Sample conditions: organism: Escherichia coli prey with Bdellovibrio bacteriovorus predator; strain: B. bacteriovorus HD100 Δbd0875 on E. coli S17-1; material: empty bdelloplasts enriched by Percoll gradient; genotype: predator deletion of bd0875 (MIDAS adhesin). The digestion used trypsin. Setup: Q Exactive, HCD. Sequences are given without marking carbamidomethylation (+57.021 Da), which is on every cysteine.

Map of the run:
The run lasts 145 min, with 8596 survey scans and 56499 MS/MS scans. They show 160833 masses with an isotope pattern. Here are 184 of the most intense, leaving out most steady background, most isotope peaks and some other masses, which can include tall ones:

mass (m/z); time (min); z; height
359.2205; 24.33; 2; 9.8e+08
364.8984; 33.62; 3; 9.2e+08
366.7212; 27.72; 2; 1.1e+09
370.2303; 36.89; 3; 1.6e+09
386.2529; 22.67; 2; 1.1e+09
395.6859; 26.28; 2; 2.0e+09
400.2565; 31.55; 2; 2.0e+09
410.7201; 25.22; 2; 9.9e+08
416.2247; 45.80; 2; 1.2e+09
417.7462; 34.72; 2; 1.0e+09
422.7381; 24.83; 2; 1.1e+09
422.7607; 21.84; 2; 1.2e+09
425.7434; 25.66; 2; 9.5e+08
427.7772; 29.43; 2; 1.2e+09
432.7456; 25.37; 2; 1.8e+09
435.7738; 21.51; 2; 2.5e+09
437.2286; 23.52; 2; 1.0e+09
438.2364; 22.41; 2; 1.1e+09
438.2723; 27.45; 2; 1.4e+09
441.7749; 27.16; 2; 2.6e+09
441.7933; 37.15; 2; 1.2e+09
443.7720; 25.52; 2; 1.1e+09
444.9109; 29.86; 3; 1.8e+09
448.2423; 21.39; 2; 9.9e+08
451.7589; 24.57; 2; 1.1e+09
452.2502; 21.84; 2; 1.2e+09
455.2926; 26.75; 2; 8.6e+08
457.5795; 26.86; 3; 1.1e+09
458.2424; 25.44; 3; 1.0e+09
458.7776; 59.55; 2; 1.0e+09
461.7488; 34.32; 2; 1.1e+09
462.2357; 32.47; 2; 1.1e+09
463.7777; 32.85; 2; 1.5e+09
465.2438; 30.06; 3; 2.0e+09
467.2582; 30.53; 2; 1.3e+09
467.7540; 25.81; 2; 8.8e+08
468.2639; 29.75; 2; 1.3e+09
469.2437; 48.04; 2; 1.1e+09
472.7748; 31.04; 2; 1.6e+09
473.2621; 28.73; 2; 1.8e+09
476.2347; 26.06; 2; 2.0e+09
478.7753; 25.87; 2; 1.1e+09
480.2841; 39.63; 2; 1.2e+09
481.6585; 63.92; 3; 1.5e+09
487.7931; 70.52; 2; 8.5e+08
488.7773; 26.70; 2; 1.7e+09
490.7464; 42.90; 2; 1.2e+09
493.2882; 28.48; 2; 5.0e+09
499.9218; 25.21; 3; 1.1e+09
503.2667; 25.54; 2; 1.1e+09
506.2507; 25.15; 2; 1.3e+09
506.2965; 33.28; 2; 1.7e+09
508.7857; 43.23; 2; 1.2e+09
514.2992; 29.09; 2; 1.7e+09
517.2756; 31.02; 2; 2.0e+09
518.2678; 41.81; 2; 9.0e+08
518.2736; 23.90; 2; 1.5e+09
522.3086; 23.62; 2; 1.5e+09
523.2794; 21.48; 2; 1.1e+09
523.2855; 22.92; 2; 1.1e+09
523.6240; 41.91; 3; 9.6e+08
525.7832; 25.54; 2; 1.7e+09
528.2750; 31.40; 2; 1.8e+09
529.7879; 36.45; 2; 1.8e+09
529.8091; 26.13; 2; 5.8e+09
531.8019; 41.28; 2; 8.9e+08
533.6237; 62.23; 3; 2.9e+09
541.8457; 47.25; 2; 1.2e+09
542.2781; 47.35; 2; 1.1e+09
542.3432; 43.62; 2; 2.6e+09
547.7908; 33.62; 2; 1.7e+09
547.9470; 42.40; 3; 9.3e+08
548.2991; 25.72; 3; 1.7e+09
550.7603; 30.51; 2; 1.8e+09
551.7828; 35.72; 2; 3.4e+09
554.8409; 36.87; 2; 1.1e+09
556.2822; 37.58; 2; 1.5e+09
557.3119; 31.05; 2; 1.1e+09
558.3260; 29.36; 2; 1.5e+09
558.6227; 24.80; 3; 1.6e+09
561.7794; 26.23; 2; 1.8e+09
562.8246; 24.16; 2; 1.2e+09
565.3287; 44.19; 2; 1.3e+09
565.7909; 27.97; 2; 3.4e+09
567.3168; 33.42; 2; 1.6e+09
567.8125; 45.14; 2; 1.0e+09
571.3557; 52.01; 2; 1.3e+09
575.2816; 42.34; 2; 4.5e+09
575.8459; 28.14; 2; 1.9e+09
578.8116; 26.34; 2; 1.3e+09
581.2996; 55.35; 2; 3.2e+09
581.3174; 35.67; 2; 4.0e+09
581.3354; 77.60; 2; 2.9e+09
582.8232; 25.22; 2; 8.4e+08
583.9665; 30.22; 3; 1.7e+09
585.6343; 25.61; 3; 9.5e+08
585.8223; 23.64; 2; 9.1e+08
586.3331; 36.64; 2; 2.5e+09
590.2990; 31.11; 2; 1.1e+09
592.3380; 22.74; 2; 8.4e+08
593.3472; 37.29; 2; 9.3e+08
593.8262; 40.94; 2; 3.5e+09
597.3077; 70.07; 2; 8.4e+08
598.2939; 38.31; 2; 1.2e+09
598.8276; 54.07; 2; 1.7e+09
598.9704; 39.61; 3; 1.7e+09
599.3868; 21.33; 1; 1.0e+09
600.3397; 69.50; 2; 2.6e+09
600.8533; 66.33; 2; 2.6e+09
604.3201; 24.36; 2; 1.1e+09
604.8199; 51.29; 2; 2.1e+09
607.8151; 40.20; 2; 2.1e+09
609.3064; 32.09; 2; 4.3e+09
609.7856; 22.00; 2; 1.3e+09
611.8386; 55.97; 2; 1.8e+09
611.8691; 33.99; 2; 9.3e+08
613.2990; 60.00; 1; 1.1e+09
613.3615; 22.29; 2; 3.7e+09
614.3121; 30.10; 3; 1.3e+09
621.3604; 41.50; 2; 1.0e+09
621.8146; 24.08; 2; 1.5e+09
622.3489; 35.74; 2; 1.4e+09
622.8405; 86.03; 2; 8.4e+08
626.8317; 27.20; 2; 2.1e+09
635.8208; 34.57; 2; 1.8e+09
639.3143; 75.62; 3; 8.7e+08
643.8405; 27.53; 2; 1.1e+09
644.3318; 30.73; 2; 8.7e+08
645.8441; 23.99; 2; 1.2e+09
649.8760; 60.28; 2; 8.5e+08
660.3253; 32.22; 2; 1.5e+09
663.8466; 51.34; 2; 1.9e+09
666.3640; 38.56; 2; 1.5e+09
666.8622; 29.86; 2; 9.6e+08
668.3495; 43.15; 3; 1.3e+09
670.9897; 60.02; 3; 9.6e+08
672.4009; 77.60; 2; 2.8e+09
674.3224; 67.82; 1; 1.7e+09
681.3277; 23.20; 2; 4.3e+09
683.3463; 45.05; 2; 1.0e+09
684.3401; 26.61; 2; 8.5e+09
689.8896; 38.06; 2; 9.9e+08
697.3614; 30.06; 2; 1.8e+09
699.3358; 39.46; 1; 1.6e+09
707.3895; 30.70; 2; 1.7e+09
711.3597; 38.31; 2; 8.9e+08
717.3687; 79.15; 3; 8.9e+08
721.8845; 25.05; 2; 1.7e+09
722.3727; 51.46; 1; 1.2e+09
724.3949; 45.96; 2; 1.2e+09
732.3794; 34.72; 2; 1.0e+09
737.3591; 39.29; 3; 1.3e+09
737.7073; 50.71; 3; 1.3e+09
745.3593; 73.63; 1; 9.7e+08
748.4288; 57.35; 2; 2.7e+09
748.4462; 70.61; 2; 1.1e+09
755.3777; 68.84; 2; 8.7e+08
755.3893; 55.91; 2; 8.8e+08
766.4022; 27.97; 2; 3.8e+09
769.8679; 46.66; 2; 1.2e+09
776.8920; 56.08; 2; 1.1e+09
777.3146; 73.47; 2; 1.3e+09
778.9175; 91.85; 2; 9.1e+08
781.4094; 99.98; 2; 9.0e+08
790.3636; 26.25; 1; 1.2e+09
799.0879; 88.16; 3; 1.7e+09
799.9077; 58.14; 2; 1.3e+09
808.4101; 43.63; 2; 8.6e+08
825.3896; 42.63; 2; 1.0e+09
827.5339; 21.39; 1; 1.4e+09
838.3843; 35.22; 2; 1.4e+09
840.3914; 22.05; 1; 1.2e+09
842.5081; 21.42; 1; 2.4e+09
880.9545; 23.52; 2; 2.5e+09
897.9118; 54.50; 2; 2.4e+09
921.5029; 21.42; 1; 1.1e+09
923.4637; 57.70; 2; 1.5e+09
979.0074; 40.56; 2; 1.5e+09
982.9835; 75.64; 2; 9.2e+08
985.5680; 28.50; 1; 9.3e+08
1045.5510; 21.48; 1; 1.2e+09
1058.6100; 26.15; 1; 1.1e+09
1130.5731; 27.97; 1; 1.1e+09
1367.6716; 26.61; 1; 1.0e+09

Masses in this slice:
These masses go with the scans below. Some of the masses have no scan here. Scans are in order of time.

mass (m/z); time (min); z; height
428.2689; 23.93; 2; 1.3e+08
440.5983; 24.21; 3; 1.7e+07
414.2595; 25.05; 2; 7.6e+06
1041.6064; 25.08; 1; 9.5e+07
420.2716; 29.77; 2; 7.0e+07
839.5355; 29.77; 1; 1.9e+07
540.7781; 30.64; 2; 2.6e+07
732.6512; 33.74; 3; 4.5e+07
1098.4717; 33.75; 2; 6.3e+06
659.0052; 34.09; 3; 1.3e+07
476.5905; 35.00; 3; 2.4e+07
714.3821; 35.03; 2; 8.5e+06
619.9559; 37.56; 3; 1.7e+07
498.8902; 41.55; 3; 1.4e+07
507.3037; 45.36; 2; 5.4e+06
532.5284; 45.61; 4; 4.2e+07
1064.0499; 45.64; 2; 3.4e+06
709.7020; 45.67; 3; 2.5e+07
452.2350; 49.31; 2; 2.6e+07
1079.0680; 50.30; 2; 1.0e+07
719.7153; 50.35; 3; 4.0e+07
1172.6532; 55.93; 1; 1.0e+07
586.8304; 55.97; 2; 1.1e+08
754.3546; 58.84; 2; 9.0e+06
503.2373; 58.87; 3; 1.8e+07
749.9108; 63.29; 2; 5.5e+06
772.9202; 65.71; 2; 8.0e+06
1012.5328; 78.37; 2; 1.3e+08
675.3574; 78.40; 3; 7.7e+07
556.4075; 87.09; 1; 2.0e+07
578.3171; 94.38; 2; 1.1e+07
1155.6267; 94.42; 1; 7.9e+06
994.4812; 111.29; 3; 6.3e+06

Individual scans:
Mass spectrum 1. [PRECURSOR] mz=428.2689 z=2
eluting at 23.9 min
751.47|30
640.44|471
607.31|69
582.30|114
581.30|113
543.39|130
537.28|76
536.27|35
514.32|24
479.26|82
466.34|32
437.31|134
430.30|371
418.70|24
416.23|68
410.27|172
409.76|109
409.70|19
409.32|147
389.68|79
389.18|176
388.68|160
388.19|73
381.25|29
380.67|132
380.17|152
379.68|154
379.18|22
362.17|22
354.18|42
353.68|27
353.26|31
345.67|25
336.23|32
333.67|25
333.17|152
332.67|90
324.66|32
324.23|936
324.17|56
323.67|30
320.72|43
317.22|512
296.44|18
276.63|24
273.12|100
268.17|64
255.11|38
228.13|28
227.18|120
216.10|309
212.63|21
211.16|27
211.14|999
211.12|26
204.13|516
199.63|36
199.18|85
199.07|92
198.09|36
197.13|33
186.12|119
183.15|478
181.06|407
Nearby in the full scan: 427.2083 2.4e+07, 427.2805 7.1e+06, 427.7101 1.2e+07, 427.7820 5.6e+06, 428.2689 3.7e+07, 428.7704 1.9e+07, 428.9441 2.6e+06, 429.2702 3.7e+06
Fragment matches:
204.13 → y(2) +GK
211.14 → b(2) +IP
324.23 → b(3) +L
437.31 → b(4) +L
186.12 → y(2)-H2O
183.15 → a(2)
409.32 → a(4)
255.11 → int QSG-H2O
273.12 → int QSG
Candidate peptides:
1) IPLLQSGK	0.70

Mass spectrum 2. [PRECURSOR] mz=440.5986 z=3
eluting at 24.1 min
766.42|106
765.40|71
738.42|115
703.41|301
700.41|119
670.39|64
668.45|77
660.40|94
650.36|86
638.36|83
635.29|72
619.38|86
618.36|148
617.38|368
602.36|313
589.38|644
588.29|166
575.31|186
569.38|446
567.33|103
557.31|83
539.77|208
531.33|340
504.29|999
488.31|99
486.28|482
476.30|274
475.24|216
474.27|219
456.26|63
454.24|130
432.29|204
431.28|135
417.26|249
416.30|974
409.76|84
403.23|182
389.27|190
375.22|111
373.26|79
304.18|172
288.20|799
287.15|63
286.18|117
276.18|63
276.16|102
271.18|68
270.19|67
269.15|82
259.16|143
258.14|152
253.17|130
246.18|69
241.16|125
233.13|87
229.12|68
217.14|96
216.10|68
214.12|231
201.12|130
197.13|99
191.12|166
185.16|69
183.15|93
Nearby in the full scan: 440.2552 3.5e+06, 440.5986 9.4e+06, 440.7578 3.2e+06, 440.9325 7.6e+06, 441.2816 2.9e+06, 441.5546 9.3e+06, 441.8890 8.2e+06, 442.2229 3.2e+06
Fragment matches:
416.30 → y(3) +LRK
531.33 → y(4) +D
602.36 → y(5) +A
703.41 → y(6) +T
304.18 → b(2) +RF
417.26 → b(3) +L
504.29 → b(4) +S
617.38 → b(5) +L
286.18 → y(2)-NH3
287.15 → b(2)-NH3
486.28 → b(4)-H2O
700.41 → b(6)-H2O
276.18 → a(2)
389.27 → a(3)
476.30 → a(4)
589.38 → a(5)
660.40 → precursor++
456.26 → int ADLR
Candidate peptides:
1) RFLSLTADLRK	0.99

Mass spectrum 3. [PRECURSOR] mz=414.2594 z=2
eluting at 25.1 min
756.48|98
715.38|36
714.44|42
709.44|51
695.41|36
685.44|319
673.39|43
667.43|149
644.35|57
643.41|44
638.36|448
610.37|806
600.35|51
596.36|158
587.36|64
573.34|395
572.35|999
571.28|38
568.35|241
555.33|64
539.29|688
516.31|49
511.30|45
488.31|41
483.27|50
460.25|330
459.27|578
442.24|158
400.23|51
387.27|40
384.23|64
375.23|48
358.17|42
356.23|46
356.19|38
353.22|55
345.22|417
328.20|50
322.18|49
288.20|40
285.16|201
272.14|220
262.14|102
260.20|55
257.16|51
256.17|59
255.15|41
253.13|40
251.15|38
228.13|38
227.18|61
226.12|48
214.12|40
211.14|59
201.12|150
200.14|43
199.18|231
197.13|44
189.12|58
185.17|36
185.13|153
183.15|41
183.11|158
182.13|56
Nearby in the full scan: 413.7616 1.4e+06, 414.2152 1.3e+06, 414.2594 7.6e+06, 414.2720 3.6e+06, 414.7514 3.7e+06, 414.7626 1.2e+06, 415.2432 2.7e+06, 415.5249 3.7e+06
Fragment matches:
288.20 → y(2) +LR
345.22 → y(3) +G
459.27 → y(4) +N
572.35 → y(5) +L
685.44 → y(6) +I
756.48 → y(7) +A
256.17 → b(3) +AAI
328.20 → y(3)-NH3
442.24 → y(4)-NH3
555.33 → y(5)-NH3
285.16 → int LNG
Candidate peptides:
1) AAILNGLR	0.99

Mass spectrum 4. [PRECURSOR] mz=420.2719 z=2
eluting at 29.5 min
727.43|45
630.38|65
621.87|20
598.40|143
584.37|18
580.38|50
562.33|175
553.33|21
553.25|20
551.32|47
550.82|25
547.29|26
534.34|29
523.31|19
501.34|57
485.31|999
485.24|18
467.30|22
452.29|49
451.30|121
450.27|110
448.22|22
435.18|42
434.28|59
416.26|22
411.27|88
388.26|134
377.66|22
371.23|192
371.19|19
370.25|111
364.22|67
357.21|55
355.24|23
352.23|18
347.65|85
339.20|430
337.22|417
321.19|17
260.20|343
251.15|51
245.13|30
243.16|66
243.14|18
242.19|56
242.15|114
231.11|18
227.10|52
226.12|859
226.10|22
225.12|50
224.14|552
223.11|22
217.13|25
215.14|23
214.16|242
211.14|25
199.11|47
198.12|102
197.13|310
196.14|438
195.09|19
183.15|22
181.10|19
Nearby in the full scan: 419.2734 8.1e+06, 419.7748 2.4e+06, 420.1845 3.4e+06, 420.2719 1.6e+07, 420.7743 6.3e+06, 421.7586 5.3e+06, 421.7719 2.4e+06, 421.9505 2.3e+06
Fragment matches:
260.20 → y(2) +LK
388.26 → y(3) +Q
485.31 → y(4) +P
243.16 → y(4)++
598.40 → y(5) +I
242.15 → b(2) +QL
355.24 → b(3) +I
452.29 → b(4) +P
242.19 → y(2)-H2O
370.25 → y(3)-H2O
371.23 → y(3)-NH3
467.30 → y(4)-H2O
224.14 → b(2)-H2O
225.12 → b(2)-NH3
337.22 → b(3)-H2O
434.28 → b(4)-H2O
562.33 → b(5)-H2O
214.16 → a(2)
411.27 → precursor-H2O++
183.15 → int IP-CO
198.12 → int PQ-CO
211.14 → int IP
226.12 → int PQ
339.20 → int IPQ
Candidate peptides:
1) QLIPQLK	0.85

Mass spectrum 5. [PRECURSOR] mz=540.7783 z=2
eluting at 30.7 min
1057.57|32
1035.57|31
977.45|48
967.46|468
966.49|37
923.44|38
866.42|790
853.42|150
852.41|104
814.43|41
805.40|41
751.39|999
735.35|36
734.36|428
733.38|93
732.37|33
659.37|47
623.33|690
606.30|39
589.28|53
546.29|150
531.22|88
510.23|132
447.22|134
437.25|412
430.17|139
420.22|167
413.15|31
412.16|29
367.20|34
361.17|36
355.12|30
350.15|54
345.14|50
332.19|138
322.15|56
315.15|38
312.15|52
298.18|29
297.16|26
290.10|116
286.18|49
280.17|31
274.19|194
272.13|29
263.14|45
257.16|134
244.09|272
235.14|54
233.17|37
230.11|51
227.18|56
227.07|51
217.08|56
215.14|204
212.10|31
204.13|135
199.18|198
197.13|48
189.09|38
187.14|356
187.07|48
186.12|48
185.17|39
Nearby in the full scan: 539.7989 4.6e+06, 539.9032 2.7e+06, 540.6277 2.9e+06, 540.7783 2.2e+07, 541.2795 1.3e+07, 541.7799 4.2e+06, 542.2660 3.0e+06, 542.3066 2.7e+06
Fragment matches:
274.19 → y(2) +VR
437.25 → y(3) +Y
623.33 → y(4) +W
751.39 → y(5) +Q
866.42 → y(6) +D
967.46 → y(7) +T
215.14 → b(2) +LT
257.16 → y(2)-NH3
420.22 → y(3)-NH3
606.30 → y(4)-NH3
734.36 → y(5)-NH3
197.13 → b(2)-H2O
312.15 → b(3)-H2O
187.14 → a(2)
189.09 → int TD-CO
217.08 → int TD
235.14 → int YV-CO
244.09 → int DQ
263.14 → int YV
315.15 → int QW
322.15 → int WY-CO
345.14 → int TDQ
350.15 → int WY
430.17 → int DQW
531.22 → int TDQW
Candidate peptides:
1) LTDQWYVR	0.99

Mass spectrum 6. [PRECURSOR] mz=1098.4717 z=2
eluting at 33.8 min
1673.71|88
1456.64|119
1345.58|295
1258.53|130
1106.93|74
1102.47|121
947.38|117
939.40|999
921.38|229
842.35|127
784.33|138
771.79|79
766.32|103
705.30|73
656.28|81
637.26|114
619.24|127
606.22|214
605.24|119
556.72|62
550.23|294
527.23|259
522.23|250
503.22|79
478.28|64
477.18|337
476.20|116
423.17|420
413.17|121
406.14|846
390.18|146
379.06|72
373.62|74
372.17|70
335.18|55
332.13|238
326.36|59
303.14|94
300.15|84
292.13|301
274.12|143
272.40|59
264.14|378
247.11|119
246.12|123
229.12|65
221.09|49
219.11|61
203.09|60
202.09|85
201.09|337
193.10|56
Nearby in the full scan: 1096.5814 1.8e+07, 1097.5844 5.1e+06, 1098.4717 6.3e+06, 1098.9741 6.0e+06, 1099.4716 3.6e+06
Fragment matches:
303.14 → y(2) +FH
390.18 → y(3) +S
527.23 → y(4) +H
656.28 → y(5) +E
842.35 → y(7) +GE
939.40 → y(8) +P
1102.47 → y(9) +Y
1258.53 → y(11) +GV
1345.58 → y(12) +S
292.13 → b(2) +QY
423.17 → b(3) +M
372.17 → y(3)-H2O
1456.64 → y(13)-H2O
274.12 → b(2)-H2O
406.14 → b(3)-NH3
476.20 → b(4)-H2O
477.18 → b(4)-NH3
605.24 → b(5)-H2O
606.22 → b(5)-NH3
705.30 → b(6)-NH3
921.38 → b(8)-NH3
264.14 → a(2)
201.09 → int AE
203.09 → int MA
229.12 → int EV
300.15 → int AEV
332.13 → int MAE
413.17 → int PGEE
550.23 → int PGEEH
637.26 → int PGEEHS
Candidate peptides:
1) QYMAEVESGVYPGEEHSFH	0.99

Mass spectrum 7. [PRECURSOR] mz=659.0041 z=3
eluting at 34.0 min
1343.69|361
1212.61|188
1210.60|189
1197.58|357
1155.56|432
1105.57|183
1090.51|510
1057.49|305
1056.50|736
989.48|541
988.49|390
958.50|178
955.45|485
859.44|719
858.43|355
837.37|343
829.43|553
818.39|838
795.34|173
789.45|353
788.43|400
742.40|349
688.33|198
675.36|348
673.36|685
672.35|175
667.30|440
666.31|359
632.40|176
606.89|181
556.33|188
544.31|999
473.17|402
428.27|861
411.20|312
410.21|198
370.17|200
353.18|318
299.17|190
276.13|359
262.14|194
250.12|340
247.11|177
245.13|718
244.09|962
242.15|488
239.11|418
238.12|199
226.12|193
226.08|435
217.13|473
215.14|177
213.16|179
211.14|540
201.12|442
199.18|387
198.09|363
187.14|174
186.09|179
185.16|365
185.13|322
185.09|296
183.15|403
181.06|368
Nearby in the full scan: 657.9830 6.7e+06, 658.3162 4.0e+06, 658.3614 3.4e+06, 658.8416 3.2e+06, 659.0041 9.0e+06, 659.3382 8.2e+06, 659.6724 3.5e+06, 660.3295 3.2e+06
Fragment matches:
262.14 → y(2) +DK
789.45 → y(7)
1343.69 → y(12)
672.35 → y(12)++
185.09 → b(2) +PS
370.17 → b(4) +AN
238.12 → b(3)-H2O
Candidate peptides:
1) PSANYVGPEDRPFVALDK	0.75

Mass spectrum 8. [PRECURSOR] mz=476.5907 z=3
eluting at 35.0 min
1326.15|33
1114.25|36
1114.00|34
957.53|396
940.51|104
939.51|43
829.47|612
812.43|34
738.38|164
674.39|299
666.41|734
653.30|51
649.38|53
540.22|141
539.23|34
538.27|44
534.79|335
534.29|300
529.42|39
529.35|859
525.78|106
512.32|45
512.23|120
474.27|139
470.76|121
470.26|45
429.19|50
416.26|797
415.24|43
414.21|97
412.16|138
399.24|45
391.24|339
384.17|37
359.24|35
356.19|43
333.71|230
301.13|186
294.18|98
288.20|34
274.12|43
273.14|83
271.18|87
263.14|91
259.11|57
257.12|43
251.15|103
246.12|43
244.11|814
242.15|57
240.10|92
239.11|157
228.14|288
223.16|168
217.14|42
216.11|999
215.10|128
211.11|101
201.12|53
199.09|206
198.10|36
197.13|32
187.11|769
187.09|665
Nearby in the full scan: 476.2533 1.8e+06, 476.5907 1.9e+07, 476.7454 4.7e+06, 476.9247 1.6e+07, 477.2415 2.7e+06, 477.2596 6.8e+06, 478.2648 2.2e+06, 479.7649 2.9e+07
Fragment matches:
288.20 → y(2) +LR
359.24 → y(3) +A
416.26 → y(4) +G
529.35 → y(5) +I
666.41 → y(6) +H
333.71 → y(6)++
829.47 → y(7) +Y
415.24 → y(7)++
957.53 → y(8) +Q
244.11 → b(2) +GW
271.18 → y(2)-NH3
399.24 → y(4)-NH3
512.32 → y(5)-NH3
649.38 → y(6)-NH3
940.51 → y(8)-NH3
470.76 → y(8)-NH3++
534.79 → y(9)-NH3++
216.11 → a(2)
223.16 → int HI-CO
228.14 → int VQ
242.15 → int IGA
251.15 → int HI
257.12 → int QQ
273.14 → int YH-CO
301.13 → int YH
356.19 → int VQQ
414.21 → int WVQ
429.19 → int QYH
Candidate peptides:
1) GWVQQYHIGALR	0.99

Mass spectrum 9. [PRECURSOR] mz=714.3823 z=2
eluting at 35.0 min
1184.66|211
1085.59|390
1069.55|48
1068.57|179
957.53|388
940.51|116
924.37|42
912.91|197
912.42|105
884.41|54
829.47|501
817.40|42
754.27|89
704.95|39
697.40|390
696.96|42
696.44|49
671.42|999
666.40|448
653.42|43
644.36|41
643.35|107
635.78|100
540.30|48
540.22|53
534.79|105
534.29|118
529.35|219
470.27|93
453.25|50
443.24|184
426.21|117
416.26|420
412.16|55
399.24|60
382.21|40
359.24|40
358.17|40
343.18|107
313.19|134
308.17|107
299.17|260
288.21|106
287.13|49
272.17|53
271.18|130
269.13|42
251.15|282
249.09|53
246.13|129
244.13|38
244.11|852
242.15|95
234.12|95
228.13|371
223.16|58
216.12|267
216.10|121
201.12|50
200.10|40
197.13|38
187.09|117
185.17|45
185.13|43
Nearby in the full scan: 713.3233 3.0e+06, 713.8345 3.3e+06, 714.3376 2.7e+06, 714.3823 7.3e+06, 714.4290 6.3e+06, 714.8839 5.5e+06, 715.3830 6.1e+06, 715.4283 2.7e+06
The same neutral mass as scan 8, in a different charge state and at about the same time. Shared peaks include scan 8's b(2), y(2), y(3), y(4), y(5), y(6), y(7) and y(8).
Fragment matches:
288.21 → y(2) +LR
359.24 → y(3) +A
416.26 → y(4) +G
529.35 → y(5) +I
666.40 → y(6) +H
829.47 → y(7) +Y
957.53 → y(8) +Q
1085.59 → y(9) +Q
1184.66 → y(10) +V
244.11 → b(2) +GW
343.18 → b(3) +V
271.18 → y(2)-NH3
399.24 → y(4)-NH3
940.51 → y(8)-NH3
1068.57 → y(9)-NH3
534.79 → y(9)-NH3++
216.12 → a(2)
185.13 → int AL
223.16 → int HI-CO
228.13 → int VQ
242.15 → int IGA
251.15 → int HI
308.17 → int HIG
Candidate peptides:
1) GWVQQYHIGALR	0.99

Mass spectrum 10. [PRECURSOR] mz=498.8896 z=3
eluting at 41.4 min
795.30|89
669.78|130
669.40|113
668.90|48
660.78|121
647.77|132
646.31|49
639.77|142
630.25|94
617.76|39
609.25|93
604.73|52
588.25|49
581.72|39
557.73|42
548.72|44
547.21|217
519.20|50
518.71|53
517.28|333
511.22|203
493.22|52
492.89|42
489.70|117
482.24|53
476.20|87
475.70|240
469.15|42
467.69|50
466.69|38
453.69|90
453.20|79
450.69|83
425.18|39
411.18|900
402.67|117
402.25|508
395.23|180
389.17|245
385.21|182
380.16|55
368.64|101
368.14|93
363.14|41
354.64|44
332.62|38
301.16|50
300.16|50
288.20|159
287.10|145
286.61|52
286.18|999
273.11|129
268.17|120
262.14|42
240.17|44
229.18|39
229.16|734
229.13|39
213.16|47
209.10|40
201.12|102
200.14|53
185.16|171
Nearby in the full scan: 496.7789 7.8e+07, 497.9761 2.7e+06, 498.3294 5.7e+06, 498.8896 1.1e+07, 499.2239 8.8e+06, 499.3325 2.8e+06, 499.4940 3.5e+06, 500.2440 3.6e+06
Fragment matches:
288.20 → y(2) +LR
402.25 → y(3) +N
517.28 → y(4) +D
588.25 → y(9)++
669.78 → y(10)++ +Y
385.21 → y(3)-NH3
660.78 → y(10)-H2O++
492.89 → precursor-H2O+++
493.22 → precursor-NH3+++
Candidate peptides:
1) GVYNTYIEDNLR + a calcium ion in place of two protons (+37.947 Da) (site open)	0.40

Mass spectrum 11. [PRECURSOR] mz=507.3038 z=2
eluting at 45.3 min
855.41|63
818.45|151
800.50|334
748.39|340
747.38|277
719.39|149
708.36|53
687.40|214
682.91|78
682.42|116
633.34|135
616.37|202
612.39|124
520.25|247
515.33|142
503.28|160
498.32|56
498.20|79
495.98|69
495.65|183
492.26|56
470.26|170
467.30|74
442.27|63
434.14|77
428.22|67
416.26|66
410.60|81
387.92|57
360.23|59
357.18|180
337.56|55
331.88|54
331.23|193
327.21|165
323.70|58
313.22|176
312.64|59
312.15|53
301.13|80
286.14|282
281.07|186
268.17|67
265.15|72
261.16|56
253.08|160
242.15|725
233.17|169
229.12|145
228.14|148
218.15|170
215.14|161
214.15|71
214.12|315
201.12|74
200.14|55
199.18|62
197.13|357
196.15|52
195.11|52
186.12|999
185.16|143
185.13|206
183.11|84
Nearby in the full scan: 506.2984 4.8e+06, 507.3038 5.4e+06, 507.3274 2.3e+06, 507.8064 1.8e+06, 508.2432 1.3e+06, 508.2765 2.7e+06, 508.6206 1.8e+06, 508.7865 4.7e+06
Fragment matches:
218.15 → y(2) +AK
331.23 → y(3) +L
503.28 → y(5) +GD
616.37 → y(6) +L
687.40 → y(7) +A
800.50 → y(8) +L
214.12 → b(2) +NV
327.21 → b(3) +L
200.14 → y(2)-H2O
201.12 → y(2)-NH3
313.22 → y(3)-H2O
186.12 → a(2)
242.15 → int ALG
286.14 → int LGD
357.18 → int ALGD
Candidate peptides:
1) NVLALGDLAK	0.99

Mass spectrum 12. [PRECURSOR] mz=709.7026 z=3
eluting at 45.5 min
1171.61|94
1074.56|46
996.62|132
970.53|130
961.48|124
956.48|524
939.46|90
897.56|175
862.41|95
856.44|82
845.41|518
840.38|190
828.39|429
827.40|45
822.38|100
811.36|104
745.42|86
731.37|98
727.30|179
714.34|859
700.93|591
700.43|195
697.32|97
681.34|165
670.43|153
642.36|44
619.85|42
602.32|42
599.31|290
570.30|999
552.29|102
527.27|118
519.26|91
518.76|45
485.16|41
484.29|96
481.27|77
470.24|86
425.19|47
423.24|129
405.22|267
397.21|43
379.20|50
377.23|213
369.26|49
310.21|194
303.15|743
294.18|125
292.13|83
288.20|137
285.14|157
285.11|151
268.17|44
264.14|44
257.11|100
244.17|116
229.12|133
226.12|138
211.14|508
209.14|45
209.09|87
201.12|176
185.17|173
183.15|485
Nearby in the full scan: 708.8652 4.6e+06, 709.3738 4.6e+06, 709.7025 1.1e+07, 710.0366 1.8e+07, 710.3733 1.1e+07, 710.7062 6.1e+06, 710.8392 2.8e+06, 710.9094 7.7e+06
Fragment matches:
303.15 → y(2) +HF
570.30 → y(5) +PGL
862.41 → y(7) +YE
961.48 → y(8) +V
1074.56 → y(9) +L
1171.61 → y(10) +P
369.26 → b(3) +VLR
484.29 → b(4) +D
599.31 → b(5) +D
714.34 → b(6) +D
828.39 → b(7) +N
956.48 → b(8) +K
527.27 → b(9)++ +P
856.44 → b(15)++
285.14 → y(2)-H2O
681.34 → y(6)-H2O
697.32 → b(6)-NH3
811.36 → b(7)-NH3
939.46 → b(8)-NH3
470.24 → b(8)-NH3++
518.76 → b(9)-NH3++
185.17 → a(2)
183.15 → int PL-CO
211.14 → int PL
268.17 → int PGL
310.21 → int PLV
397.21 → int EPGL
405.22 → int PGLH
602.32 → int PLVYE
Candidate peptides:
1) VLRDDDNKPLVYEPGLHF	0.99

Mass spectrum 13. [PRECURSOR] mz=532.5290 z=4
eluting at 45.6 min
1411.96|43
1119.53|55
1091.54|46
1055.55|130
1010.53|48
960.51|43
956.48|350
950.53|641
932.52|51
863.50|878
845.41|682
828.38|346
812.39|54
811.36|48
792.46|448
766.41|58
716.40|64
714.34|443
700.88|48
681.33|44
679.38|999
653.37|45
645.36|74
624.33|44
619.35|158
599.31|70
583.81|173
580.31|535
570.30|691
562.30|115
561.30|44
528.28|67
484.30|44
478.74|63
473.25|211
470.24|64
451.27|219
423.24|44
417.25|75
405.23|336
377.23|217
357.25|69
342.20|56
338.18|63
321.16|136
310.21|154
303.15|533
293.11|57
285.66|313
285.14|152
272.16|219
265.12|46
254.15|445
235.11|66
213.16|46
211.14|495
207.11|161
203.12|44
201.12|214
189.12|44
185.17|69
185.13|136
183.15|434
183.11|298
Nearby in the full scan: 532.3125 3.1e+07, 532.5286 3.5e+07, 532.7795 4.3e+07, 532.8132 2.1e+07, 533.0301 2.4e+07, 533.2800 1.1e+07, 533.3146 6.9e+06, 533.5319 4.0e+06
The same neutral mass as scan 12, in a different charge state and at about the same time. Recurring here: that scan's b(5), b(6), b(7), b(8), y(2) and y(5).
Fragment matches:
303.15 → y(2) +HF
473.25 → y(4) +GL
570.30 → y(5) +P
285.66 → y(5)++
213.16 → b(2) +VL
599.31 → b(5) +RDD
714.34 → b(6) +D
828.38 → b(7) +N
956.48 → b(8) +K
478.74 → b(8)++
583.81 → b(10)++ +PL
285.14 → y(2)-H2O
681.33 → y(6)-H2O
811.36 → b(7)-NH3
185.17 → a(2)
310.21 → int PLV
405.23 → int PGLH
Candidate peptides:
1) VLRDDDNKPLVYEPGLHF	0.99

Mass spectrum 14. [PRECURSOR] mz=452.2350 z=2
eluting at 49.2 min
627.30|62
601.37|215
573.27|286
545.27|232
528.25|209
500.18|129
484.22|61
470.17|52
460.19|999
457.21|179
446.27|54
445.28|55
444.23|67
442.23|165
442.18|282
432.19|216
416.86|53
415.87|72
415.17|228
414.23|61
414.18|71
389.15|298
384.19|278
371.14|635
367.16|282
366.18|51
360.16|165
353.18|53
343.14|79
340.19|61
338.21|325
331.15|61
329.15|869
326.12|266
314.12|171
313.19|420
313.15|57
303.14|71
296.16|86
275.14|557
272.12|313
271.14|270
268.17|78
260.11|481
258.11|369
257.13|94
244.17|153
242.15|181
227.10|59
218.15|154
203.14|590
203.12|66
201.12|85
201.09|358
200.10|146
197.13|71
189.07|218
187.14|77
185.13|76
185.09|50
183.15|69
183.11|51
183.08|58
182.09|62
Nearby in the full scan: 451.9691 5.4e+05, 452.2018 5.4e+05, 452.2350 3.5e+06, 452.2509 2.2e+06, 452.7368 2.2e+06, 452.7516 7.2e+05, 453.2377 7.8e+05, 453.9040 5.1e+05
Fragment matches:
203.14 → y(2) +AL
189.07 → b(2) +MG
260.11 → b(3) +A
389.15 → b(4) +E
460.19 → b(5) +A
573.27 → b(6) +I
185.13 → y(2)-H2O
313.19 → y(3)-H2O
371.14 → b(4)-H2O
442.18 → b(5)-H2O
432.19 → a(5)
545.27 → a(6)
258.11 → int GAE
272.12 → int AEA
329.15 → int GAEA
442.23 → int EAIQ
Candidate peptides:
1) MGAEAIQAL	0.99

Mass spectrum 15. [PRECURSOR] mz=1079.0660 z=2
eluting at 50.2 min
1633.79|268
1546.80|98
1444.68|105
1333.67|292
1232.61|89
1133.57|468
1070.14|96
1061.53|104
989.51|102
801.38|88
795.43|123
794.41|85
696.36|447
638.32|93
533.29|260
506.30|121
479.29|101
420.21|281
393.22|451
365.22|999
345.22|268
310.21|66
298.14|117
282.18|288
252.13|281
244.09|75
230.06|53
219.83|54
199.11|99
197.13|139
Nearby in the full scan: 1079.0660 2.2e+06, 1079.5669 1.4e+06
Fragment matches:
420.21 → y(4)
533.29 → y(5) +I
696.36 → y(6) +Y
795.43 → y(7) +V
989.51 → y(9) +GH
1133.57 → y(11) +SG
1232.61 → y(12) +V
1333.67 → y(13) +T
1546.80 → y(16) +GGV
1633.79 → y(17) +S
298.14 → b(3) +EPA
393.22 → b(4)-H2O
506.30 → b(5)-H2O
199.11 → a(2)
282.18 → int PAL
Candidate peptides:
1) EPALLSGGVTVSGGHVYIGSEK	0.99

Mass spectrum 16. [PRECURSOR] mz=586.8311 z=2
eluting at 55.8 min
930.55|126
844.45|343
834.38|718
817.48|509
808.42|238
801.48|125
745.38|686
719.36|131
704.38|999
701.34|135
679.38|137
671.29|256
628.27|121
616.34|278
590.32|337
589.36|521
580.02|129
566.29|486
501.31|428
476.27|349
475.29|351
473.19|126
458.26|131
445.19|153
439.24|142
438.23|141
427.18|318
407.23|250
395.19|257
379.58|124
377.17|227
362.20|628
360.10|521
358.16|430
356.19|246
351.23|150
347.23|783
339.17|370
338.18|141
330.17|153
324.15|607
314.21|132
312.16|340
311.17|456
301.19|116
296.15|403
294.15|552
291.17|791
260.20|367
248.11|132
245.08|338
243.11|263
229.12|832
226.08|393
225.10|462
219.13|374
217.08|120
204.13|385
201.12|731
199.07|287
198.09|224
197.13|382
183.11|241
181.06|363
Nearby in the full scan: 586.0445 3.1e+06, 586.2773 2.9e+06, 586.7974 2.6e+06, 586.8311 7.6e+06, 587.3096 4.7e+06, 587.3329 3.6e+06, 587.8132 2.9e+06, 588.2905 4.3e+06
Fragment matches:
260.20 → y(2) +LK
347.23 → y(3) +S
476.27 → y(4) +E
589.36 → y(5) +I
704.38 → y(6) +D
817.48 → y(7) +L
930.55 → y(8) +L
243.11 → b(2) +QN
356.19 → b(3) +L
458.26 → y(4)-H2O
225.10 → b(2)-H2O
226.08 → b(2)-NH3
338.18 → b(3)-H2O
339.17 → b(3)-NH3
566.29 → b(5)-H2O
679.38 → b(6)-H2O
808.42 → b(7)-H2O
312.16 → int IES-H2O
330.17 → int IES
358.16 → int DIE
445.19 → int DIES
Candidate peptides:
1) QNLLDIESLK	0.99

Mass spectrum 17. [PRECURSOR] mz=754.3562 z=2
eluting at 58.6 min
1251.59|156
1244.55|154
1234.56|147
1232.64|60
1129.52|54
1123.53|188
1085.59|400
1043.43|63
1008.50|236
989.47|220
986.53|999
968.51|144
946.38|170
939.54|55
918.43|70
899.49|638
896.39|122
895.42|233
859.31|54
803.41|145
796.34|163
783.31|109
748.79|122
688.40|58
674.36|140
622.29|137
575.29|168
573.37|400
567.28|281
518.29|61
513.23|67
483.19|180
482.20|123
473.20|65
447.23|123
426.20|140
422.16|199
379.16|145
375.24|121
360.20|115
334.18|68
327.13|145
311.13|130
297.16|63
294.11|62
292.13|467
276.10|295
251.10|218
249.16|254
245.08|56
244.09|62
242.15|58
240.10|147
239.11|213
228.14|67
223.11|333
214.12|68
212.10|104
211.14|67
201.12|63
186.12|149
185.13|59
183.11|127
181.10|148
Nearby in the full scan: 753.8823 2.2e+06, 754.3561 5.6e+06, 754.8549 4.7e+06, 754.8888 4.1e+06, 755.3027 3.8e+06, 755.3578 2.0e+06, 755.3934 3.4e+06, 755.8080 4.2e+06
Fragment matches:
567.28 → y(5)
796.34 → y(7) +ND
895.42 → y(8) +V
1008.50 → y(9) +L
1123.53 → y(10) +D
1251.59 → y(11) +Q
251.10 → y(2)-H2O
1234.56 → y(11)-NH3
239.11 → b(2)-H2O
240.10 → b(2)-NH3
482.20 → b(4)-H2O
483.19 → b(4)-NH3
Candidate peptides:
1) QQQDLVNDALNVE, carrying a sodium ion in place of a proton (+21.982 Da) at an undetermined site	0.90

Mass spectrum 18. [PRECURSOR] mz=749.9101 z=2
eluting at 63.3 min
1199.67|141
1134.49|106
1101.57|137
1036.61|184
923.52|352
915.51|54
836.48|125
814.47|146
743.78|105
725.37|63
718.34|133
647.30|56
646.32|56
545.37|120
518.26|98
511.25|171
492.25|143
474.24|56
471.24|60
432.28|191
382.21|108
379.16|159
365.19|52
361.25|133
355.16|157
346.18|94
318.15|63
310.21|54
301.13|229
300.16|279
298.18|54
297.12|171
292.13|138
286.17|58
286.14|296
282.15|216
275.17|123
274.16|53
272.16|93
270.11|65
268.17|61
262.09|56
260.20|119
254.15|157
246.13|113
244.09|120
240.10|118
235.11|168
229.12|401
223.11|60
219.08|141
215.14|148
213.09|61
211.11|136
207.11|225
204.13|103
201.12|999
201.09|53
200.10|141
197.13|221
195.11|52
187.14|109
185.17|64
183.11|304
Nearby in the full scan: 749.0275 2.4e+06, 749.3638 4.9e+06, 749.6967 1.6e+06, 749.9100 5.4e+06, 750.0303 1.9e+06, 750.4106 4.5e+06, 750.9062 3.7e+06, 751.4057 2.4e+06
Fragment matches:
260.20 → y(2) +IK
361.25 → y(3) +T
432.28 → y(4) +A
545.37 → y(5) +L
836.48 → y(7) +YQ
923.52 → y(8) +S
1036.61 → y(9) +L
1199.67 → y(10) +Y
229.12 → b(2) +EV
300.16 → b(3) +A
211.11 → b(2)-H2O
282.15 → b(3)-H2O
201.12 → a(2)
272.16 → a(3)
268.17 → int LAT-H2O
286.17 → int LAT
379.16 → int SYQ
492.25 → int LSYQ
Candidate peptides:
1) EVAYLSYQLATIK	0.99

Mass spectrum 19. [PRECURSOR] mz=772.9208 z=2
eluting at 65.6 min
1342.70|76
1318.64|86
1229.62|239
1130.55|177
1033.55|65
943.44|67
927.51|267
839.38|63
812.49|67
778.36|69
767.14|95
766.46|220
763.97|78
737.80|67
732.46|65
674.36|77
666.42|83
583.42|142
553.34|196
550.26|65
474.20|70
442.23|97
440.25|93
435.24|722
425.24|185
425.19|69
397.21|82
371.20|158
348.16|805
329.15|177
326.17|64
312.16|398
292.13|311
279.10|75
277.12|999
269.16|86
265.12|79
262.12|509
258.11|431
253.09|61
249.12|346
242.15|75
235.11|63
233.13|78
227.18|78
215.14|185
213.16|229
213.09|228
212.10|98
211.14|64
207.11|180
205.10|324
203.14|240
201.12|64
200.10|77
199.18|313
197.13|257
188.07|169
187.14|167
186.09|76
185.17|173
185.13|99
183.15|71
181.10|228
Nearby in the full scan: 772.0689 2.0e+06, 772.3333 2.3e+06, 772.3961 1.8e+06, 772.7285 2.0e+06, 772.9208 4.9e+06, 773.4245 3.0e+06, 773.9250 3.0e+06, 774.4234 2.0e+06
Fragment matches:
203.14 → y(2) +IA
258.11 → b(3) +GAE
371.20 → b(4) +L
442.23 → b(5) +A
1130.55 → b(11)
1229.62 → b(12) +V
1342.70 → b(13) +I
185.13 → y(2)-H2O
Candidate peptides:
1) GAELANSFKPDVIIA	0.85

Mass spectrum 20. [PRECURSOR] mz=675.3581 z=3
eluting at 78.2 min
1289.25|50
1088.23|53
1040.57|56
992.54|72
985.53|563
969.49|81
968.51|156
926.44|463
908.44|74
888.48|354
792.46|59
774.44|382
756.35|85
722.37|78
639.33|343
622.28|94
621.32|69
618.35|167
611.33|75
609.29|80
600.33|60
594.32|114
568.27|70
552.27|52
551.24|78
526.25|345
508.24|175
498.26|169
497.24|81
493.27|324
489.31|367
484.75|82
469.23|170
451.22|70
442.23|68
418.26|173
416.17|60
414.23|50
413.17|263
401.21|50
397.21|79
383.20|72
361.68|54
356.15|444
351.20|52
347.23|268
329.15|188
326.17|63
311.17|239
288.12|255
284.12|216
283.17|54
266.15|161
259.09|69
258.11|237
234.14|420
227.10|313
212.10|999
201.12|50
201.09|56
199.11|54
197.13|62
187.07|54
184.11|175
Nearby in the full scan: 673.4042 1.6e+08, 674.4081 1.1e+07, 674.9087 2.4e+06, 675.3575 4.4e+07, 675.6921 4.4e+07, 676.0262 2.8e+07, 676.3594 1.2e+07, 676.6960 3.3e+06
Fragment matches:
234.14 → y(2) +SK
347.23 → y(3) +L
418.26 → y(4) +A
489.31 → y(5) +A
618.35 → y(6) +E
774.44 → y(8) +VG
888.48 → y(9) +N
985.53 → y(10) +P
493.27 → y(10)++
397.21 → b(4)
526.25 → b(5) +E
639.33 → b(6) +I
926.44 → b(9) +TAD
201.12 → y(4)-NH3++
600.33 → y(6)-H2O
968.51 → y(10)-NH3
484.75 → y(10)-NH3++
508.24 → b(5)-H2O
621.32 → b(6)-H2O
722.37 → b(7)-H2O
908.44 → b(9)-H2O
498.26 → a(5)
184.11 → int PN-CO
187.07 → int AD
199.11 → int PE-CO
201.09 → int EA
212.10 → int PN
227.10 → int PE
258.11 → int GEA
259.09 → int EE
284.12 → int GPE
288.12 → int TAD
311.17 → int PNV
326.17 → int DIP
329.15 → int GEAA
356.15 → int PEE
401.21 → int ITAD
413.17 → int GPEE
469.23 → int PEEI
497.24 → int PNVGE
568.27 → int PNVGEA
Candidate peptides:
1) LGPEEITADIPNVGEAALSK	0.99

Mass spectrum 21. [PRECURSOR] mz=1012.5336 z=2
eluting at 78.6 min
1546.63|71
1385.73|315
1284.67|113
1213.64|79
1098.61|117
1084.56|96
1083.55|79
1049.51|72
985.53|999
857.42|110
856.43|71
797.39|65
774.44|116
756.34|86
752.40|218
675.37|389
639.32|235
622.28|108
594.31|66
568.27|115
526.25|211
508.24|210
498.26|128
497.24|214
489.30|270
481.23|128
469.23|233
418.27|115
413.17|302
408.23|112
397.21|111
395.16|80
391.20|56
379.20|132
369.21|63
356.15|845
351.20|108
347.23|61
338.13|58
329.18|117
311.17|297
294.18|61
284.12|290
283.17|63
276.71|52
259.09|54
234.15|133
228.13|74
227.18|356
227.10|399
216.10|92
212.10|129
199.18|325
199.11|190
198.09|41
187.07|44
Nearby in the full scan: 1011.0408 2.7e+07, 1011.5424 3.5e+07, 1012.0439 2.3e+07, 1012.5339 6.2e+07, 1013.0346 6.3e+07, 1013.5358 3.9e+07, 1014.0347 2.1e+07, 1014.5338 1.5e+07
Same neutral mass as scan 20, in a different charge state and at about the same time. Shared peaks include that scan's b(4), b(5), y(2), y(3), y(4), y(5), y(8) and y(10).
Fragment matches:
234.15 → y(2) +SK
347.23 → y(3) +L
418.27 → y(4) +A
489.30 → y(5) +A
675.37 → y(7) +GE
774.44 → y(8) +V
985.53 → y(10) +PN
1098.61 → y(11) +I
1213.64 → y(12) +D
1284.67 → y(13) +A
1385.73 → y(14) +T
397.21 → b(4)
526.25 → b(5) +E
379.20 → b(4)-H2O
508.24 → b(5)-H2O
369.21 → a(4)
498.26 → a(5)
284.12 → int GPE
311.17 → int PNV
338.13 → int PEE-H2O
356.15 → int PEE
413.17 → int GPEE
497.24 → int PNVGE
568.27 → int PNVGEA
Candidate peptides:
1) LGPEEITADIPNVGEAALSK	0.99

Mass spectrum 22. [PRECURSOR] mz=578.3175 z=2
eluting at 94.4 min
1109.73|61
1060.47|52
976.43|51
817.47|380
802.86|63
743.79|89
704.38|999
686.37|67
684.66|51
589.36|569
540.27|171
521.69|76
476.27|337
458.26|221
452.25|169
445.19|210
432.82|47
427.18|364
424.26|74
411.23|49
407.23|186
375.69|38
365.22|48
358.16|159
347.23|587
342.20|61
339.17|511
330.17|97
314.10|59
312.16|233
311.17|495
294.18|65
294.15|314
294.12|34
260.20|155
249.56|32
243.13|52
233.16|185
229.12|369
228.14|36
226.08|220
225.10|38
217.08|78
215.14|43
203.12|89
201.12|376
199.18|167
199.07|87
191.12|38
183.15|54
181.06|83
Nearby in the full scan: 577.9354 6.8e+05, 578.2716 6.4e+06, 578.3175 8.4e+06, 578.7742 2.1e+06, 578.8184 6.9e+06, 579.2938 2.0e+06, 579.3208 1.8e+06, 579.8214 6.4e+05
Compared with scan 16, the neutral mass is about 17.03 Da lighter. The peaks in common include that scan's y(2), y(3), y(4), y(5), y(6) and y(7). Moved by the same mass: scan 16's b(2) to 226.08, b(3) to 339.17.
Fragment matches:
260.20 → y(2) +LK
347.23 → y(3) +S
476.27 → y(4) +E
589.36 → y(5) +I
704.38 → y(6) +D
817.47 → y(7) +L
226.08 → b(2) +[Gln->pyro-Glu]-QN
339.17 → b(3) +L
452.25 → b(4) +L
458.26 → y(4)-H2O
686.37 → y(6)-H2O
311.17 → a(3)
424.26 → a(4)
199.07 → int ES-H2O
201.12 → int SL
215.14 → int IE-CO
217.08 → int ES
228.14 → int NL
229.12 → int LD
243.13 → int IE
312.16 → int IES-H2O
330.17 → int IES
342.20 → int LLD
358.16 → int DIE
445.19 → int DIES
Candidate peptides:
1) [Gln->pyro-Glu]-QNLLDIESLK	0.99

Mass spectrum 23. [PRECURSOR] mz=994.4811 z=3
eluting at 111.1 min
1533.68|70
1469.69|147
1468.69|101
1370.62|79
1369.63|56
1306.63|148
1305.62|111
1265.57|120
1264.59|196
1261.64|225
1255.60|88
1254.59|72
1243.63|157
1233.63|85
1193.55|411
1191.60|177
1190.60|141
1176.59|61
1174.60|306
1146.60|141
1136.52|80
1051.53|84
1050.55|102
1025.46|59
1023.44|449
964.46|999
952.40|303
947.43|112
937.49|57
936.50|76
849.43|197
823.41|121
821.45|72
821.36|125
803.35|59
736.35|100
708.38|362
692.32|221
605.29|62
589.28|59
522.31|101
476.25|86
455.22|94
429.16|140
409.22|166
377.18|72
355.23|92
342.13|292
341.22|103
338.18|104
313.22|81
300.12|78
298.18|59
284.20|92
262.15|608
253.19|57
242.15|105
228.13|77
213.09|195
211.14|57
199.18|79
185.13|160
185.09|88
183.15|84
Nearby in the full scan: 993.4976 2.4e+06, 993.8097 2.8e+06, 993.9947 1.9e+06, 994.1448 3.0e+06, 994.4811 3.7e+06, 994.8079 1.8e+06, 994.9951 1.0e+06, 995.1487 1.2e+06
Fragment matches:
262.15 → y(2) +SR
377.18 → y(3) +D
476.25 → y(4) +V
605.29 → y(5) +E
692.32 → y(6) +S
821.36 → y(7) +E
952.40 → y(8) +M
1023.44 → y(9) +A
1136.52 → y(10) +L
1193.55 → y(11) +G
1264.59 → y(12) +A
589.28 → b(5)
736.35 → b(6) +F
849.43 → b(7) +I
964.46 → b(8) +D
1174.60 → b(10) +PI
1261.64 → b(11) +S
803.35 → y(7)-H2O
947.43 → b(8)-NH3
1243.63 → b(11)-H2O
1146.60 → a(10)
1233.63 → a(11)
183.15 → int PI-CO
185.09 → int SP
185.13 → int LA
211.14 → int PI
213.09 → int DP
242.15 → int LAG
298.18 → int PIS
300.12 → int SPD
342.13 → int PDE
355.23 → int LAGL
429.16 → int SPDE
455.22 → int PDEL
Candidate peptides:
1) RGFNNFIDPISPDELAGLAMESEVDSR isolated at M+2	0.99

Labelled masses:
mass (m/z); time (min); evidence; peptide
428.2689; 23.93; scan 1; IPLLQSGK (uncertain)
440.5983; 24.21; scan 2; RFLSLTADLRK
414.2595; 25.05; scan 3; AAILNGLR
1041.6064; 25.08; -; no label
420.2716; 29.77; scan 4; QLIPQLK
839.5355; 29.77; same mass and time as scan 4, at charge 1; QLIPQLK
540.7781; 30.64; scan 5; LTDQWYVR
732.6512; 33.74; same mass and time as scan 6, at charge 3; QYMAEVESGVYPGEEHSFH
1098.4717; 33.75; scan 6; QYMAEVESGVYPGEEHSFH
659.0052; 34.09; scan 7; PSANYVGPEDRPFVALDK (uncertain)
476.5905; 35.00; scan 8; GWVQQYHIGALR
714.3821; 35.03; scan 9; GWVQQYHIGALR
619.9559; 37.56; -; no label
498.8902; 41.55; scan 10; GVYNTYIEDNLR and a calcium ion in place of two protons (+37.947 Da), position not fixed by the fragments (only a guess)
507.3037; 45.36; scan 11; NVLALGDLAK
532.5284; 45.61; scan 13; VLRDDDNKPLVYEPGLHF
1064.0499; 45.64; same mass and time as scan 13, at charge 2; VLRDDDNKPLVYEPGLHF
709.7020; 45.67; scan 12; VLRDDDNKPLVYEPGLHF
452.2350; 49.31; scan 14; MGAEAIQAL
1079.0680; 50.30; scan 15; EPALLSGGVTVSGGHVYIGSEK
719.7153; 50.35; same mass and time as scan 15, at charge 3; EPALLSGGVTVSGGHVYIGSEK
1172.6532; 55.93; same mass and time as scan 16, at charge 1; QNLLDIESLK
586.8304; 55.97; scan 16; QNLLDIESLK
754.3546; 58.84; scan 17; QQQDLVNDALNVE with a sodium ion in place of a proton (+21.982 Da) (unlocalised)
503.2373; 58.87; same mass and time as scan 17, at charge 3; QQQDLVNDALNVE, carrying a sodium ion in place of a proton (+21.982 Da) at an undetermined site
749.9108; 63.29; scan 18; EVAYLSYQLATIK
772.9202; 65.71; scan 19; GAELANSFKPDVIIA
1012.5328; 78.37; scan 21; LGPEEITADIPNVGEAALSK
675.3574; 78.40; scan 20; LGPEEITADIPNVGEAALSK
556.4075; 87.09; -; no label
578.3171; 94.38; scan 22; [Gln->pyro-Glu]-QNLLDIESLK
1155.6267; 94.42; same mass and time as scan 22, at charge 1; [Gln->pyro-Glu]-QNLLDIESLK
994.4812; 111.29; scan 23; RGFNNFIDPISPDELAGLAMESEVDSR isolated at M+2